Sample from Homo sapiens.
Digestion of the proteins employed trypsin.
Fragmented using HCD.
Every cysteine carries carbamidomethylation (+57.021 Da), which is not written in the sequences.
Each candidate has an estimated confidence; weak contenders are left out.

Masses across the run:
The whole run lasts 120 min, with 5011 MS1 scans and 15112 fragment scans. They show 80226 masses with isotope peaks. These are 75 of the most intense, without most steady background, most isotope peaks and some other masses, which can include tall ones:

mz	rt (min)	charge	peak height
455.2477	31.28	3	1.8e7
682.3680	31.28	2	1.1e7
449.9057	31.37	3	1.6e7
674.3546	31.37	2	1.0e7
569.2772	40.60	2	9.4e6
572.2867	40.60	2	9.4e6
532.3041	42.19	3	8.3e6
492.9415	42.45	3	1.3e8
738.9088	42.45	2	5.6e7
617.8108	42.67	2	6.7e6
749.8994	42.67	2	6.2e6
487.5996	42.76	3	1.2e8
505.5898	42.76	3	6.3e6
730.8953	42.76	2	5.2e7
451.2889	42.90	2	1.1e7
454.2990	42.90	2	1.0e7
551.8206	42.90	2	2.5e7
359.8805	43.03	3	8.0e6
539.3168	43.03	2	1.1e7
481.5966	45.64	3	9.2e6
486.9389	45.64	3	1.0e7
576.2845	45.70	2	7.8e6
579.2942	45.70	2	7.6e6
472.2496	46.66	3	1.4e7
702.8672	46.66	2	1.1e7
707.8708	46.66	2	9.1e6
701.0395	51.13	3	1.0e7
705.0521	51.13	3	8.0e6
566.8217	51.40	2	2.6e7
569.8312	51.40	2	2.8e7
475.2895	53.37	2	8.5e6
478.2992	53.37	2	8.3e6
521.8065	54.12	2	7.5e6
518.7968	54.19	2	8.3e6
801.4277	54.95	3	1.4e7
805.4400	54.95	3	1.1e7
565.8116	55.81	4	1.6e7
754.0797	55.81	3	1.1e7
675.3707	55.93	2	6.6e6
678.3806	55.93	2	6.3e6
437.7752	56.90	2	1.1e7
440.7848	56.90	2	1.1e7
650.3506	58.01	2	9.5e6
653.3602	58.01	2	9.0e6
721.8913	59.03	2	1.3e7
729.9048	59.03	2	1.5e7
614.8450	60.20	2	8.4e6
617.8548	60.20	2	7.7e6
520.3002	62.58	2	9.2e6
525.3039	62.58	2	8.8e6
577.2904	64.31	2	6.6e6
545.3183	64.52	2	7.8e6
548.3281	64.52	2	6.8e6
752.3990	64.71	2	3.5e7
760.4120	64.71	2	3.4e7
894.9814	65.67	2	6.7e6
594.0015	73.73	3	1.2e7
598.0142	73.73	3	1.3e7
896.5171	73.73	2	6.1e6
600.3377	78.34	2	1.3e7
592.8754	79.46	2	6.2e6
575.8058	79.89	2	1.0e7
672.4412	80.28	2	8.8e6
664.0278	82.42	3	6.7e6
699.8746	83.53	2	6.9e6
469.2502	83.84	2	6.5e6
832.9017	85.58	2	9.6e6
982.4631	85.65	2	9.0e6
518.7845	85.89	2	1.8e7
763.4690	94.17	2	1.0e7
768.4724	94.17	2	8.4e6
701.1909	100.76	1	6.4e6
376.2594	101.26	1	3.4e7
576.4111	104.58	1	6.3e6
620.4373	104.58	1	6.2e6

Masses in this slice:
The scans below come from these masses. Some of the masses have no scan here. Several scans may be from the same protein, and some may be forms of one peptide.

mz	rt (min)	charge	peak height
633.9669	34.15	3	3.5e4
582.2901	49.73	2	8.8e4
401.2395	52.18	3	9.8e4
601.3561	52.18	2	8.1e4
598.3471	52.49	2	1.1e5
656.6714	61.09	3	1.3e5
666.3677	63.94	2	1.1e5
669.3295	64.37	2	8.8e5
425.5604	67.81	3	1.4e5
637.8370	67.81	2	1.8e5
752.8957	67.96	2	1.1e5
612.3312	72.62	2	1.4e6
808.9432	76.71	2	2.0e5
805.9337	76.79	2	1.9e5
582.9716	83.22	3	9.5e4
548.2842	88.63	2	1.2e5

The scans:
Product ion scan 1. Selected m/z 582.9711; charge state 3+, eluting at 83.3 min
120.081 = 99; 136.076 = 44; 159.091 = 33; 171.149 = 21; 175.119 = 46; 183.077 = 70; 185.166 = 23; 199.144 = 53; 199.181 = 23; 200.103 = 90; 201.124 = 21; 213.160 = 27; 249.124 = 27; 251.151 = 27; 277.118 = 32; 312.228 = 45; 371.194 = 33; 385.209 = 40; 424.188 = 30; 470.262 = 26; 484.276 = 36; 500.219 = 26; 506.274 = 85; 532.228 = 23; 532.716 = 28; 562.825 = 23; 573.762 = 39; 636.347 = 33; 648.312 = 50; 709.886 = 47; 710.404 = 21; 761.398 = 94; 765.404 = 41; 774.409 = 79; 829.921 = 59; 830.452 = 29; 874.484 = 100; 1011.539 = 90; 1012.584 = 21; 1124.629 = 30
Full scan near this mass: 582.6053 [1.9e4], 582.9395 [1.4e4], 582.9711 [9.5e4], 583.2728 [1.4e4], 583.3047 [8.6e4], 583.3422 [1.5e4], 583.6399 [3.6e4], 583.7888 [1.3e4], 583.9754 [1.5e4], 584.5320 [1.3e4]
Possible identities:
  AQEFFLHLINMVER: 0.99
From: Ubiquitin carboxyl-terminal hydrolase 5 (USP5, P45974)
Matched peaks:
mz,ion
175.119,y1
648.312,y5
761.398,y6
874.484,y7
1011.539,y8
506.274,y8 2+
1124.629,y9
636.347,y10 2+
709.886,y11 2+
774.409,y12 2+
200.103,b2
765.404,y12-H2O 2+
829.921,y13-NH3 2+
183.077,b2-NH3
249.124,int. EF-CO
251.151,int. LH
277.118,int. EF
424.188,int. EFF
120.081,imm. F

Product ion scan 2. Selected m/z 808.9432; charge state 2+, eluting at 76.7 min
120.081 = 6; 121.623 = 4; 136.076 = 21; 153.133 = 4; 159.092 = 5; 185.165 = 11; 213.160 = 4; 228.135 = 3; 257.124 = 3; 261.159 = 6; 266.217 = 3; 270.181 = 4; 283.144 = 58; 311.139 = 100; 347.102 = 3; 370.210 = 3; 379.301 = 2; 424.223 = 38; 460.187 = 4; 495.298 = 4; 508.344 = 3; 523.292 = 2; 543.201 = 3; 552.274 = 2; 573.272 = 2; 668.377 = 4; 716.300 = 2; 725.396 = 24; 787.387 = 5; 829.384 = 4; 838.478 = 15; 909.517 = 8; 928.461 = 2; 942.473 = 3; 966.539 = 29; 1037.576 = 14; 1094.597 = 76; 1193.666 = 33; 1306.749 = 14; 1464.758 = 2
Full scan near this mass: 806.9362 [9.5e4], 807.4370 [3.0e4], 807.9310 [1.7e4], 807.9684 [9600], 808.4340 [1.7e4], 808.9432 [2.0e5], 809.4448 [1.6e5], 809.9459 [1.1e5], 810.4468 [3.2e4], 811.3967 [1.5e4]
Possible identities:
  YFLVGAGAIGCELLK(+6): 0.99
From: Ubiquitin-like modifier-activating enzyme 1 (UBA1, P22314)
Matched peaks:
mz,ion
153.133,y1
266.217,y2
379.301,y3
508.344,y4
668.377,y5
725.396,y6
838.478,y7
909.517,y8
966.539,y9
1037.576,y10
1094.597,y11
1193.666,y12
1306.749,y13
311.139,b2
424.223,b3
523.292,b4
1464.758,b14
283.144,a2
495.298,a4
185.165,int. LV-CO
213.160,int. LV
228.135,int. VGA
257.124,int. GAGA
261.159,int. FL
270.181,int. LVG
347.102,int. GCE
460.187,int. IGCE
120.081,imm. F
136.076,imm. Y

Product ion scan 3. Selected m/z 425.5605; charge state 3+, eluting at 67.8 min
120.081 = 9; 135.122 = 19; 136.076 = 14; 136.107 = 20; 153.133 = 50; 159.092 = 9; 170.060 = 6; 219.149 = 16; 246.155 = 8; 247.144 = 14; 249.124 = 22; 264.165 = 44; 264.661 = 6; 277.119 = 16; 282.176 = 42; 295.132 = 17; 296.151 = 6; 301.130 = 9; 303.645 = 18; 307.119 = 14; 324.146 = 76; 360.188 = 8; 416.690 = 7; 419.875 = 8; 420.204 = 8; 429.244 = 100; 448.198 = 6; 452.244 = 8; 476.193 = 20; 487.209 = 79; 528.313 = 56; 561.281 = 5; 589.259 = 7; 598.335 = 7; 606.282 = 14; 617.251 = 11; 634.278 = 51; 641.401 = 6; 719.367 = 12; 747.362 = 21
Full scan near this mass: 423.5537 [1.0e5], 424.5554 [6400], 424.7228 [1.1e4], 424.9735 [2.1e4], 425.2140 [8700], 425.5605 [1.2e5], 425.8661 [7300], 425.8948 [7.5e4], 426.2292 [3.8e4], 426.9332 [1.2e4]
Possible identities:
  WHYFLVFEK(+6): 0.99
From: Histone acetyltransferase type B catalytic subunit (HAT1, O14929)
Matched peaks:
mz,ion
153.133,y1
282.176,y2
429.244,y3
528.313,y4
264.661,y4 2+
641.401,y5
324.146,b2
487.209,b3
634.278,b4
747.362,b5
135.122,y1-H2O
136.107,y1-NH3
264.165,y2-H2O
296.151,a2
606.282,a4
719.367,a5
219.149,int. VF-CO
247.144,int. VF
249.124,int. FE-CO
277.119,int. FE
301.130,int. HY
448.198,int. HYF
561.281,int. HYFL
120.081,imm. F
136.076,imm. Y
159.092,imm. W

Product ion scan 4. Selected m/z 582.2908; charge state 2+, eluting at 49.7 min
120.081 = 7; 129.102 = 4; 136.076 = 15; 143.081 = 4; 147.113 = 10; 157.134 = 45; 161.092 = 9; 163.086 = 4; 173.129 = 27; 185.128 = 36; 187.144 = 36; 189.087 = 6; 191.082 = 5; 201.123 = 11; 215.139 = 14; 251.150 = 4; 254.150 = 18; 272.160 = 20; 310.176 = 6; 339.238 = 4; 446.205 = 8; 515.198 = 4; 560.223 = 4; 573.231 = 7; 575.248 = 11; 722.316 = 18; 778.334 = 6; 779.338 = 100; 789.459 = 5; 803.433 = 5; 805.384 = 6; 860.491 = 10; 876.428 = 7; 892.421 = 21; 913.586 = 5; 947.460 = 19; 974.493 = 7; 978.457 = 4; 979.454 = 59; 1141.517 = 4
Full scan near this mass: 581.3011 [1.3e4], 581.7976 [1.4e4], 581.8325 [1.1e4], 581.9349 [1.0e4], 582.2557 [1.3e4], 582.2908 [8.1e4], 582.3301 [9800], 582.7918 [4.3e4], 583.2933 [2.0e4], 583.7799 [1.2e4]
Possible identities:
  ALSIGFETCR(+10): 0.99
From: CD44 antigen (CD44, P16070)
Matched peaks:
mz,ion
446.205,y3
575.248,y4
722.316,y5
779.338,y6
892.421,y7
185.128,b2
272.160,b3
979.454,b9
254.150,b3-H2O
157.134,a2
173.129,int. LS-CO
201.123,int. LS
120.081,imm. F

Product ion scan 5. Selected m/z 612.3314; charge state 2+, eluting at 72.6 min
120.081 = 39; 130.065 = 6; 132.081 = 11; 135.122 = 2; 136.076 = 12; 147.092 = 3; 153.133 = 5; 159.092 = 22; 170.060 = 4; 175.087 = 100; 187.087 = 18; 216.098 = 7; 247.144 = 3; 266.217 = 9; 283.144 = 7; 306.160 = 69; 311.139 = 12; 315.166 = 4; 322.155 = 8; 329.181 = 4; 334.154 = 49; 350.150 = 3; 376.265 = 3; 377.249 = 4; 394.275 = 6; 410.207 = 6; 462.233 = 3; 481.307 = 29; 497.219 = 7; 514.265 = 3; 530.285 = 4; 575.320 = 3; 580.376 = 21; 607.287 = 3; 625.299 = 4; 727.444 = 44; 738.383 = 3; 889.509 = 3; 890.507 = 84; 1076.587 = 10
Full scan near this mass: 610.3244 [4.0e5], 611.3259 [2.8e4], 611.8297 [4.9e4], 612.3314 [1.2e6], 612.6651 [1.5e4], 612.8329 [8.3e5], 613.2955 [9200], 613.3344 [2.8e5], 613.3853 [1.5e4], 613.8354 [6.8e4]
Possible identities:
  FWYFVSQLK(+6): 0.99
From: Large ribosomal subunit protein eL20 (RPL18A, Q02543)
Matched peaks:
mz,ion
153.133,y1
266.217,y2
394.275,y3
481.307,y4
580.376,y5
727.444,y6
890.507,y7
1076.587,y8
334.154,b2
497.219,b3
135.122,y1-H2O
376.265,y3-H2O
377.249,y3-NH3
530.285,y8-NH3 2+
306.160,a2
216.098,int. SQ
247.144,int. FV
283.144,int. YF-CO
311.139,int. YF
315.166,int. VSQ
322.155,int. WY-CO
329.181,int. SQL
350.150,int. WY
410.207,int. YFV
462.233,int. FVSQ
120.081,imm. F
136.076,imm. Y
159.092,imm. W

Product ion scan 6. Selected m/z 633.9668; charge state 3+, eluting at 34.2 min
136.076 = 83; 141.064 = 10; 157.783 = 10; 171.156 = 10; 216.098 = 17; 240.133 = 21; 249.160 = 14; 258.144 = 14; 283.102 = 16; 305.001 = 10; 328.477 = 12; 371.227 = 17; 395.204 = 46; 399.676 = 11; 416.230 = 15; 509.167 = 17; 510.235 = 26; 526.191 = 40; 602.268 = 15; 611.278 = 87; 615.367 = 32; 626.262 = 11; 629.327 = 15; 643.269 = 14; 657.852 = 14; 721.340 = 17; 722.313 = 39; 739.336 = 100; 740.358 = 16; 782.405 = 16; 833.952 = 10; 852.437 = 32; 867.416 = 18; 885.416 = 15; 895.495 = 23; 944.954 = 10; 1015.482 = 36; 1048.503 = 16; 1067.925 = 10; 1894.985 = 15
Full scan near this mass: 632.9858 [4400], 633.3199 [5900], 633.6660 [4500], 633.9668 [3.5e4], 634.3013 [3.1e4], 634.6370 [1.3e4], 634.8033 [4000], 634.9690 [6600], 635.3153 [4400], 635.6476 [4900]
Possible identities:
  EGNQDVK(gg)YIQTDGYR: 0.99
From: Serine/threonine-protein kinase Kist (UHMK1, Q8TAS1)
Matched peaks:
mz,ion
395.204,y3
510.235,y4
611.278,y5
739.336,y6
852.437,y7
1015.482,y8
629.327,y9 2+
643.269,b6
885.416,b7
1048.503,b8
721.340,y6-H2O
722.313,y6-NH3
283.102,b3-H2O
526.191,b5-H2O
626.262,b6-NH3
867.416,b7-H2O
136.076,imm. Y

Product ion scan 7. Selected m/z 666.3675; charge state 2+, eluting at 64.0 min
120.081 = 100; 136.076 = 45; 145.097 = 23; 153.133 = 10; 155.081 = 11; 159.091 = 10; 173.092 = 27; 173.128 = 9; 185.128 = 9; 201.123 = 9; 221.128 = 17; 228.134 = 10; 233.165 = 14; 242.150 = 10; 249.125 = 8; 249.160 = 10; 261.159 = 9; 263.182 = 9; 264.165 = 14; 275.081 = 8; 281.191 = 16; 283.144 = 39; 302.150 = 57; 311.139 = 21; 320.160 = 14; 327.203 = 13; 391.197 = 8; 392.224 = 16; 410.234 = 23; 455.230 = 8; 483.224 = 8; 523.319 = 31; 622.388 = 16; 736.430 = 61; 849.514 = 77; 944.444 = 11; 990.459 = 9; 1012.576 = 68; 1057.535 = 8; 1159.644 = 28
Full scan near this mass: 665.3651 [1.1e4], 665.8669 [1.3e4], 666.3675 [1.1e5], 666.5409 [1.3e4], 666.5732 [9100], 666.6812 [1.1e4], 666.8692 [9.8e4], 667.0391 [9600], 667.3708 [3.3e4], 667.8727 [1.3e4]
Possible identities:
  ATFYLNVLEQK(+6): 0.99
From: Coatomer subunit gamma-1 (COPG1, Q9Y678)
Matched peaks:
mz,ion
153.133,y1
281.191,y2
410.234,y3
523.319,y4
622.388,y5
736.430,y6
849.514,y7
1012.576,y8
1159.644,y9
173.092,b2
320.160,b3
483.224,b4
263.182,y2-H2O
264.165,y2-NH3
392.224,y3-H2O
155.081,b2-H2O
302.150,b3-H2O
145.097,a2
455.230,a4
221.128,int. TF-CO
228.134,int. LN
249.125,int. TF
283.144,int. FY-CO
311.139,int. FY
327.203,int. LNV
391.197,int. YLN
120.081,imm. F
136.076,imm. Y

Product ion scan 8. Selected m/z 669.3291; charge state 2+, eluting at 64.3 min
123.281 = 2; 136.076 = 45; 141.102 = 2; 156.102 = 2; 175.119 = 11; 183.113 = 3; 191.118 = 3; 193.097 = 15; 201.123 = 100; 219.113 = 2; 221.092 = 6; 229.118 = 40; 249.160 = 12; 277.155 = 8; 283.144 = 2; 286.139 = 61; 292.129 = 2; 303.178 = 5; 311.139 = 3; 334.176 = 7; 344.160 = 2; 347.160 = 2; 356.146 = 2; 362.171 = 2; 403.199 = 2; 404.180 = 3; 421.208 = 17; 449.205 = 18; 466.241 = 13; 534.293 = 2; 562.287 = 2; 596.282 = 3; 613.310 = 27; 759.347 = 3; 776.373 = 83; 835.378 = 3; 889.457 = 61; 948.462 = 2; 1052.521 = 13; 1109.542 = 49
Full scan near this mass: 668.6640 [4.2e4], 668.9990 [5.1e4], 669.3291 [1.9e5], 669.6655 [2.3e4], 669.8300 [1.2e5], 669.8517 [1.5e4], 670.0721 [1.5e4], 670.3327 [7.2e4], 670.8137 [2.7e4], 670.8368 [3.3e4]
Possible identities:
  DLGYIYFYQR: 0.99
From: Ubiquitin carboxyl-terminal hydrolase 5 (USP5, P45974)
Matched peaks:
mz,ion
175.119,y1
303.178,y2
466.241,y3
613.310,y4
776.373,y5
889.457,y6
1052.521,y7
1109.542,y8
229.118,b2
286.139,b3
449.205,b4
562.287,b5
596.282,y4-NH3
759.347,y5-NH3
201.123,a2
421.208,a4
534.293,a5
193.097,int. GY-CO
221.092,int. GY
249.160,int. YI-CO
277.155,int. YI
283.144,int. YF-CO
292.129,int. YQ
311.139,int. YF
334.176,int. LGY
136.076,imm. Y

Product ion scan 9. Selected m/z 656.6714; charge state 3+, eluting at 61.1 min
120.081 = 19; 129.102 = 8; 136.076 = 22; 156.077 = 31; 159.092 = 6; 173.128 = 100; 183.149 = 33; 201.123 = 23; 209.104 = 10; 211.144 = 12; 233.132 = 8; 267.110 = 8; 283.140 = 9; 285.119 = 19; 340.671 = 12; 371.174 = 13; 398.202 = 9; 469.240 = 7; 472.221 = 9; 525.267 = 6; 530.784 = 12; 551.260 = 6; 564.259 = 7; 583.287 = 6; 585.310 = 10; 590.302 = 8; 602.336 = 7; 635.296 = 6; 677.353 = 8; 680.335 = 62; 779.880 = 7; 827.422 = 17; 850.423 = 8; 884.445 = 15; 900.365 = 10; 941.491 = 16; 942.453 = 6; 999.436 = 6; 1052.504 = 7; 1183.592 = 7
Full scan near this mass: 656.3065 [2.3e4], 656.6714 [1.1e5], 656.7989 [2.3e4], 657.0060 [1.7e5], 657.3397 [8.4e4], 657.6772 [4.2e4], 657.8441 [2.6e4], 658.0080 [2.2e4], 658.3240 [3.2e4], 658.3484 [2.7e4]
Possible identities:
  SIPICTLK(gg)NFPNAIEH: 0.99
From: Ubiquitin-like modifier-activating enzyme 1 (UBA1, P22314)
Matched peaks:
mz,ion
156.077,y1
285.119,y2
398.202,y3
469.240,y4
583.287,y5
680.335,y6
340.671,y6 2+
1183.592,y9
884.445,y14 2+
201.123,b2
267.110,y2-H2O
283.140,y5-H2O 2+
173.128,a2
183.149,int. IP-CO
211.144,int. IP
371.174,int. PIC
472.221,int. PICT
525.267,int. PNAIE
585.310,int. PICTL
120.081,imm. F

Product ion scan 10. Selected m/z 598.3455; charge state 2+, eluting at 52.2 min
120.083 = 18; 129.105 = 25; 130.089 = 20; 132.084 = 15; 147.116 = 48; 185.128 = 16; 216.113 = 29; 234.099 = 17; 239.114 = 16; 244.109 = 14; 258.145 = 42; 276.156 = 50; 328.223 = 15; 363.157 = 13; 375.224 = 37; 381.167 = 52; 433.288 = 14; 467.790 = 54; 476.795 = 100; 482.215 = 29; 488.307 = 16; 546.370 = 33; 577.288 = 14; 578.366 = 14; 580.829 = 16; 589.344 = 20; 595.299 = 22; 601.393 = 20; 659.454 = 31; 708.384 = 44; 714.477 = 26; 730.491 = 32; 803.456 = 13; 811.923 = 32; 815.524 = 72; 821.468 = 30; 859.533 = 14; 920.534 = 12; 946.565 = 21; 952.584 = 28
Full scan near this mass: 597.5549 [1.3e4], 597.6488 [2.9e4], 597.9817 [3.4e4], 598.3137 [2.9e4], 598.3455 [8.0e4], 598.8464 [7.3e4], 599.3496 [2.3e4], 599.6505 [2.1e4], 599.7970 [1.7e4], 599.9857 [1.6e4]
Possible identities:
  GWHTILIVEK: 0.99
From: Serine/threonine-protein kinase Nek9 (NEK9, Q8TD19)
Matched peaks:
mz,ion
276.156,y2
375.224,y3
488.307,y4
601.393,y5
714.477,y6
815.524,y7
952.584,y8
476.795,y8 2+
244.109,b2
381.167,b3
482.215,b4
595.299,b5
708.384,b6
821.468,b7
920.534,b8
129.105,y1-H2O
258.145,y2-H2O
467.790,y8-H2O 2+
363.157,b3-H2O
577.288,b5-H2O
803.456,b7-H2O
216.113,a2
589.344,precursor-H2O 2+
239.114,int. HT
328.223,int. TIL

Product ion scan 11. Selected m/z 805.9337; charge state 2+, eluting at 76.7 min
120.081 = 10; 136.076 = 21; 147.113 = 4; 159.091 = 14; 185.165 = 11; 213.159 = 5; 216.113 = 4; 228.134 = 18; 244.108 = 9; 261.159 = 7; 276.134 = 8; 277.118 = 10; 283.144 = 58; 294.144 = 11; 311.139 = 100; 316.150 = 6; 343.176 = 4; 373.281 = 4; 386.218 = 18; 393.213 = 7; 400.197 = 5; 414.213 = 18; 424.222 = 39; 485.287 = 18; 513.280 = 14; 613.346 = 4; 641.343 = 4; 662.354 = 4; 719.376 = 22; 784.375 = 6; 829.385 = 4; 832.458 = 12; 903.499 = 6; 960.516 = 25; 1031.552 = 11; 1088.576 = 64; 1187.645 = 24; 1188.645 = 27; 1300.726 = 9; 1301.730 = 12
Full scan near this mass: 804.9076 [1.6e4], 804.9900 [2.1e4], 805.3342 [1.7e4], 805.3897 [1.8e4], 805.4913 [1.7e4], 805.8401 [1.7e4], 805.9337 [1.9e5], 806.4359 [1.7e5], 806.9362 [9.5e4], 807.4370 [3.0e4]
Against scan 2, the neutral mass is about 6.02 Da lighter. Recurring here: that scan's b2 and b3. Moved by the same mass: that scan's y1 to 147.113, y3 to 373.281, y5 to 662.354, y6 to 719.376, y7 to 832.458.
Possible identities:
  YFLVGAGAIGCELLK: 0.99
From: Ubiquitin-like modifier-activating enzyme 1 (UBA1, P22314)
Matched peaks:
mz,ion
147.113,y1
373.281,y3
662.354,y5
719.376,y6
832.458,y7
903.499,y8
960.516,y9
1031.552,y10
1088.576,y11
1187.645,y12
1300.726,y13
311.139,b2
424.222,b3
283.144,a2
185.165,int. LV-CO
213.159,int. LV
228.134,int. VGA
261.159,int. FL
120.081,imm. F
136.076,imm. Y
1188.645,y12 isotope
1301.730,y13 isotope

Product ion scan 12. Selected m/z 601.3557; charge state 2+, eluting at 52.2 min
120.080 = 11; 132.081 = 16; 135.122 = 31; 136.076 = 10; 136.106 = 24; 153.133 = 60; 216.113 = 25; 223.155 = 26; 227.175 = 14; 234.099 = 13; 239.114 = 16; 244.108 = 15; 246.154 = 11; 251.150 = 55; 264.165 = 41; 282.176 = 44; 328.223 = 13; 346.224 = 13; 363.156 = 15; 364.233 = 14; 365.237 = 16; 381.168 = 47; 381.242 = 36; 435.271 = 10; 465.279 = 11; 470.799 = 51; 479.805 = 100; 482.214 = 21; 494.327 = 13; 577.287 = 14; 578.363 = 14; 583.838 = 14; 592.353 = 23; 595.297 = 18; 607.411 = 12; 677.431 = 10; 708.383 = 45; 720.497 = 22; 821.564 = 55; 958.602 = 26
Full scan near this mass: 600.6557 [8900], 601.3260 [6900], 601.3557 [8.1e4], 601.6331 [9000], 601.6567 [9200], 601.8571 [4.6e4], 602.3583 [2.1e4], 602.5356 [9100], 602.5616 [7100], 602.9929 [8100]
Against scan 10, the neutral mass is about 6.02 Da heavier. Shared peaks include scan 10's b2, b3, b4, b5 and b6. Shifted by that mass: that scan's y2 to 282.176, y3 to 381.242, y4 to 494.327, y5 to 607.411, y6 to 720.497.
Possible identities:
  GWHTILIVEK(+6): 0.99
From: Serine/threonine-protein kinase Nek9 (NEK9, Q8TD19)
Matched peaks:
mz,ion
153.133,y1
282.176,y2
381.242,y3
494.327,y4
607.411,y5
720.497,y6
958.602,y8
479.805,y8 2+
244.108,b2
381.168,b3
482.214,b4
595.297,b5
708.383,b6
135.122,y1-H2O
136.106,y1-NH3
264.165,y2-H2O
470.799,y8-H2O 2+
363.156,b3-H2O
577.287,b5-H2O
216.113,a2
592.353,precursor-H2O 2+
227.175,int. IL
239.114,int. HT
328.223,int. TIL
465.279,int. HTIL

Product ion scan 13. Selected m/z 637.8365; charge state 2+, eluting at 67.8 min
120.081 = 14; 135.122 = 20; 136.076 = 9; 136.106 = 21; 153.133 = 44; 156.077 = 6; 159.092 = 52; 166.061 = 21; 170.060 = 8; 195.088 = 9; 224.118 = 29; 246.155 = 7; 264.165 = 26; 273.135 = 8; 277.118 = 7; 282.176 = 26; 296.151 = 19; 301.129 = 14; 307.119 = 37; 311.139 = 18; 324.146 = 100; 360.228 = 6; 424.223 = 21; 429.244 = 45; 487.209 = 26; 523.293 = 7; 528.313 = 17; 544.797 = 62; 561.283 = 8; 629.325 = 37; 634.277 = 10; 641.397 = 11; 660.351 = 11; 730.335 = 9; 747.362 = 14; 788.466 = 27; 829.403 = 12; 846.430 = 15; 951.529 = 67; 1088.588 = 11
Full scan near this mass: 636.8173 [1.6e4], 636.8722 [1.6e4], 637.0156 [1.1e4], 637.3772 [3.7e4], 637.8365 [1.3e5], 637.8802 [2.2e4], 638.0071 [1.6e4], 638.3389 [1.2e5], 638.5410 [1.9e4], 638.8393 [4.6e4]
Same neutral mass as scan 3, at another charge and at about the same time. The peaks in common include that scan's b3, b4, b5, y1, y2, y3, y4 and y5.
Possible identities:
  WHYFLVFEK(+6): 0.99
From: Histone acetyltransferase type B catalytic subunit (HAT1, O14929)
Matched peaks:
mz,ion
153.133,y1
282.176,y2
429.244,y3
528.313,y4
641.397,y5
788.466,y6
951.529,y7
1088.588,y8
544.797,y8 2+
324.146,b2
487.209,b3
634.277,b4
747.362,b5
846.430,b6
135.122,y1-H2O
136.106,y1-NH3
264.165,y2-H2O
296.151,a2
629.325,precursor-NH3 2+
273.135,int. HY-CO
277.118,int. FE
301.129,int. HY
311.139,int. YF
360.228,int. FLV
424.223,int. YFL
523.293,int. YFLV
561.283,int. HYFL
120.081,imm. F
136.076,imm. Y
159.092,imm. W

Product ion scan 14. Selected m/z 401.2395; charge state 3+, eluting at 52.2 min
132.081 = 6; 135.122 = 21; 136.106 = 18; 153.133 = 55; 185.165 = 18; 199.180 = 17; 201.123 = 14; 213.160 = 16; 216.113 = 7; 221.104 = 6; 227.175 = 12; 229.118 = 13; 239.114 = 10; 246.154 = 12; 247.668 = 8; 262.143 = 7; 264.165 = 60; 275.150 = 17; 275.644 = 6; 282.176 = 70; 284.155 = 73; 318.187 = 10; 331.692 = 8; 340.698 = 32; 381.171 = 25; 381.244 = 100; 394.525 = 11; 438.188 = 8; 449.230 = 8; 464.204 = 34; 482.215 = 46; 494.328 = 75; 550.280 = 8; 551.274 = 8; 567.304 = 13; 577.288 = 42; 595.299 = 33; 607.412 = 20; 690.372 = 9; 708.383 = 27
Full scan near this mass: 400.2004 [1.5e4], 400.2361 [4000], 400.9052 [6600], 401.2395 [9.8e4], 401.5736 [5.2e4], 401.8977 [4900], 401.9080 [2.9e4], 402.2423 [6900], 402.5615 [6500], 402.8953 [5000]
Same neutral mass as scan 12, at another charge and at about the same time. Shared peaks include scan 12's b4, b5, b6, y1, y2, y3, y4 and y5.
Possible identities:
  GWHTILIVEK(+6): 0.99
From: Serine/threonine-protein kinase Nek9 (NEK9, Q8TD19)
Matched peaks:
mz,ion
153.133,y1
282.176,y2
381.244,y3
494.328,y4
247.668,y4 2+
607.412,y5
381.171,b3
482.215,b4
595.299,b5
708.383,b6
135.122,y1-H2O
136.106,y1-NH3
264.165,y2-H2O
464.204,b4-H2O
577.288,b5-H2O
690.372,b6-H2O
216.113,a2
567.304,a5
185.165,int. IV-CO
199.180,int. IL-CO
201.123,int. VE-CO
213.160,int. IV
221.104,int. HT-H2O
227.175,int. IL
229.118,int. VE
239.114,int. HT

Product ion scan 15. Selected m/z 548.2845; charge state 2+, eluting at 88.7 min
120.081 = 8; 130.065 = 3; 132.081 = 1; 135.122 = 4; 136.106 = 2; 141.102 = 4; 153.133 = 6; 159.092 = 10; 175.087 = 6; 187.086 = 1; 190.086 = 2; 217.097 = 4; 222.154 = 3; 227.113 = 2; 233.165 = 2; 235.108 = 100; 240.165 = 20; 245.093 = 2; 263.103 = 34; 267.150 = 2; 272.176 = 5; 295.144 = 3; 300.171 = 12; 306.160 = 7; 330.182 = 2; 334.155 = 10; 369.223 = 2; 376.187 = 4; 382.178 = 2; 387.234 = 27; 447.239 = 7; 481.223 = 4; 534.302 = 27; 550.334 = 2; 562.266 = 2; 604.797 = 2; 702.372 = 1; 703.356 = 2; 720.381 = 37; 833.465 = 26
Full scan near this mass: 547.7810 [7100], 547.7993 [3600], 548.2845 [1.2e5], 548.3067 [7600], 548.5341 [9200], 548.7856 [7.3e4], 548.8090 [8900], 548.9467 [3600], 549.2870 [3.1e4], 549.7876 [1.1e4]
Possible identities:
  DFLWFFSK(+6): 0.99
From: Sterol O-acyltransferase 1 (SOAT1, P35610)
Matched peaks:
mz,ion
153.133,y1
240.165,y2
387.234,y3
534.302,y4
720.381,y5
833.465,y6
263.103,b2
376.187,b3
562.266,b4
135.122,y1-H2O
136.106,y1-NH3
222.154,y2-H2O
369.223,y3-H2O
702.372,y5-H2O
703.356,y5-NH3
245.093,b2-H2O
235.108,a2
267.150,int. FF-CO
272.176,int. LW-CO
295.144,int. FF
300.171,int. LW
306.160,int. WF-CO
334.155,int. WF
382.178,int. FFS
447.239,int. FLW
481.223,int. WFF
120.081,imm. F
159.092,imm. W

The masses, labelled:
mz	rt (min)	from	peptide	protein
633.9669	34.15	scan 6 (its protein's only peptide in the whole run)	EGNQDVK(gg)YIQTDGYR	UHMK1 (rests on one peptide)
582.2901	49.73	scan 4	ALSIGFETCR(+10)	CD44
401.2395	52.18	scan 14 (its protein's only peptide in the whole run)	GWHTILIVEK(+6)	NEK9 (rests on one peptide)
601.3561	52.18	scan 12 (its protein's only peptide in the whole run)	GWHTILIVEK(+6)	NEK9 (rests on one peptide)
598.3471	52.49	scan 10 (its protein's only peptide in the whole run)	GWHTILIVEK	NEK9 (rests on one peptide)
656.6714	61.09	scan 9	SIPICTLK(gg)NFPNAIEH	UBA1
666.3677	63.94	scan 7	ATFYLNVLEQK(+6)	COPG1
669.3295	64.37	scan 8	DLGYIYFYQR	USP5
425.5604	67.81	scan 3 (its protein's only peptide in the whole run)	WHYFLVFEK(+6)	HAT1 (rests on one peptide)
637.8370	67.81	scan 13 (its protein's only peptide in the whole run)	WHYFLVFEK(+6)	HAT1 (rests on one peptide)
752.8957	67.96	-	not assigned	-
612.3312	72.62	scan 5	FWYFVSQLK(+6)	RPL18A
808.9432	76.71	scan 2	YFLVGAGAIGCELLK(+6)	UBA1
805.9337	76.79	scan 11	YFLVGAGAIGCELLK	UBA1
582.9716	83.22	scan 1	AQEFFLHLINMVER	USP5
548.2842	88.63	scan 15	DFLWFFSK(+6)	SOAT1

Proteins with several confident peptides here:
- Scans 1 and 8: 2 peptides of Ubiquitin carboxyl-terminal hydrolase 5 (USP5, P45974). These scans cover residues 436-449 and 846-855 of its 858 residues.
- Scans 2, 9 and 11: 2 peptides of Ubiquitin-like modifier-activating enzyme 1 (UBA1, P22314). These scans cover residues 471-485 and 628-643 of its 1058 residues.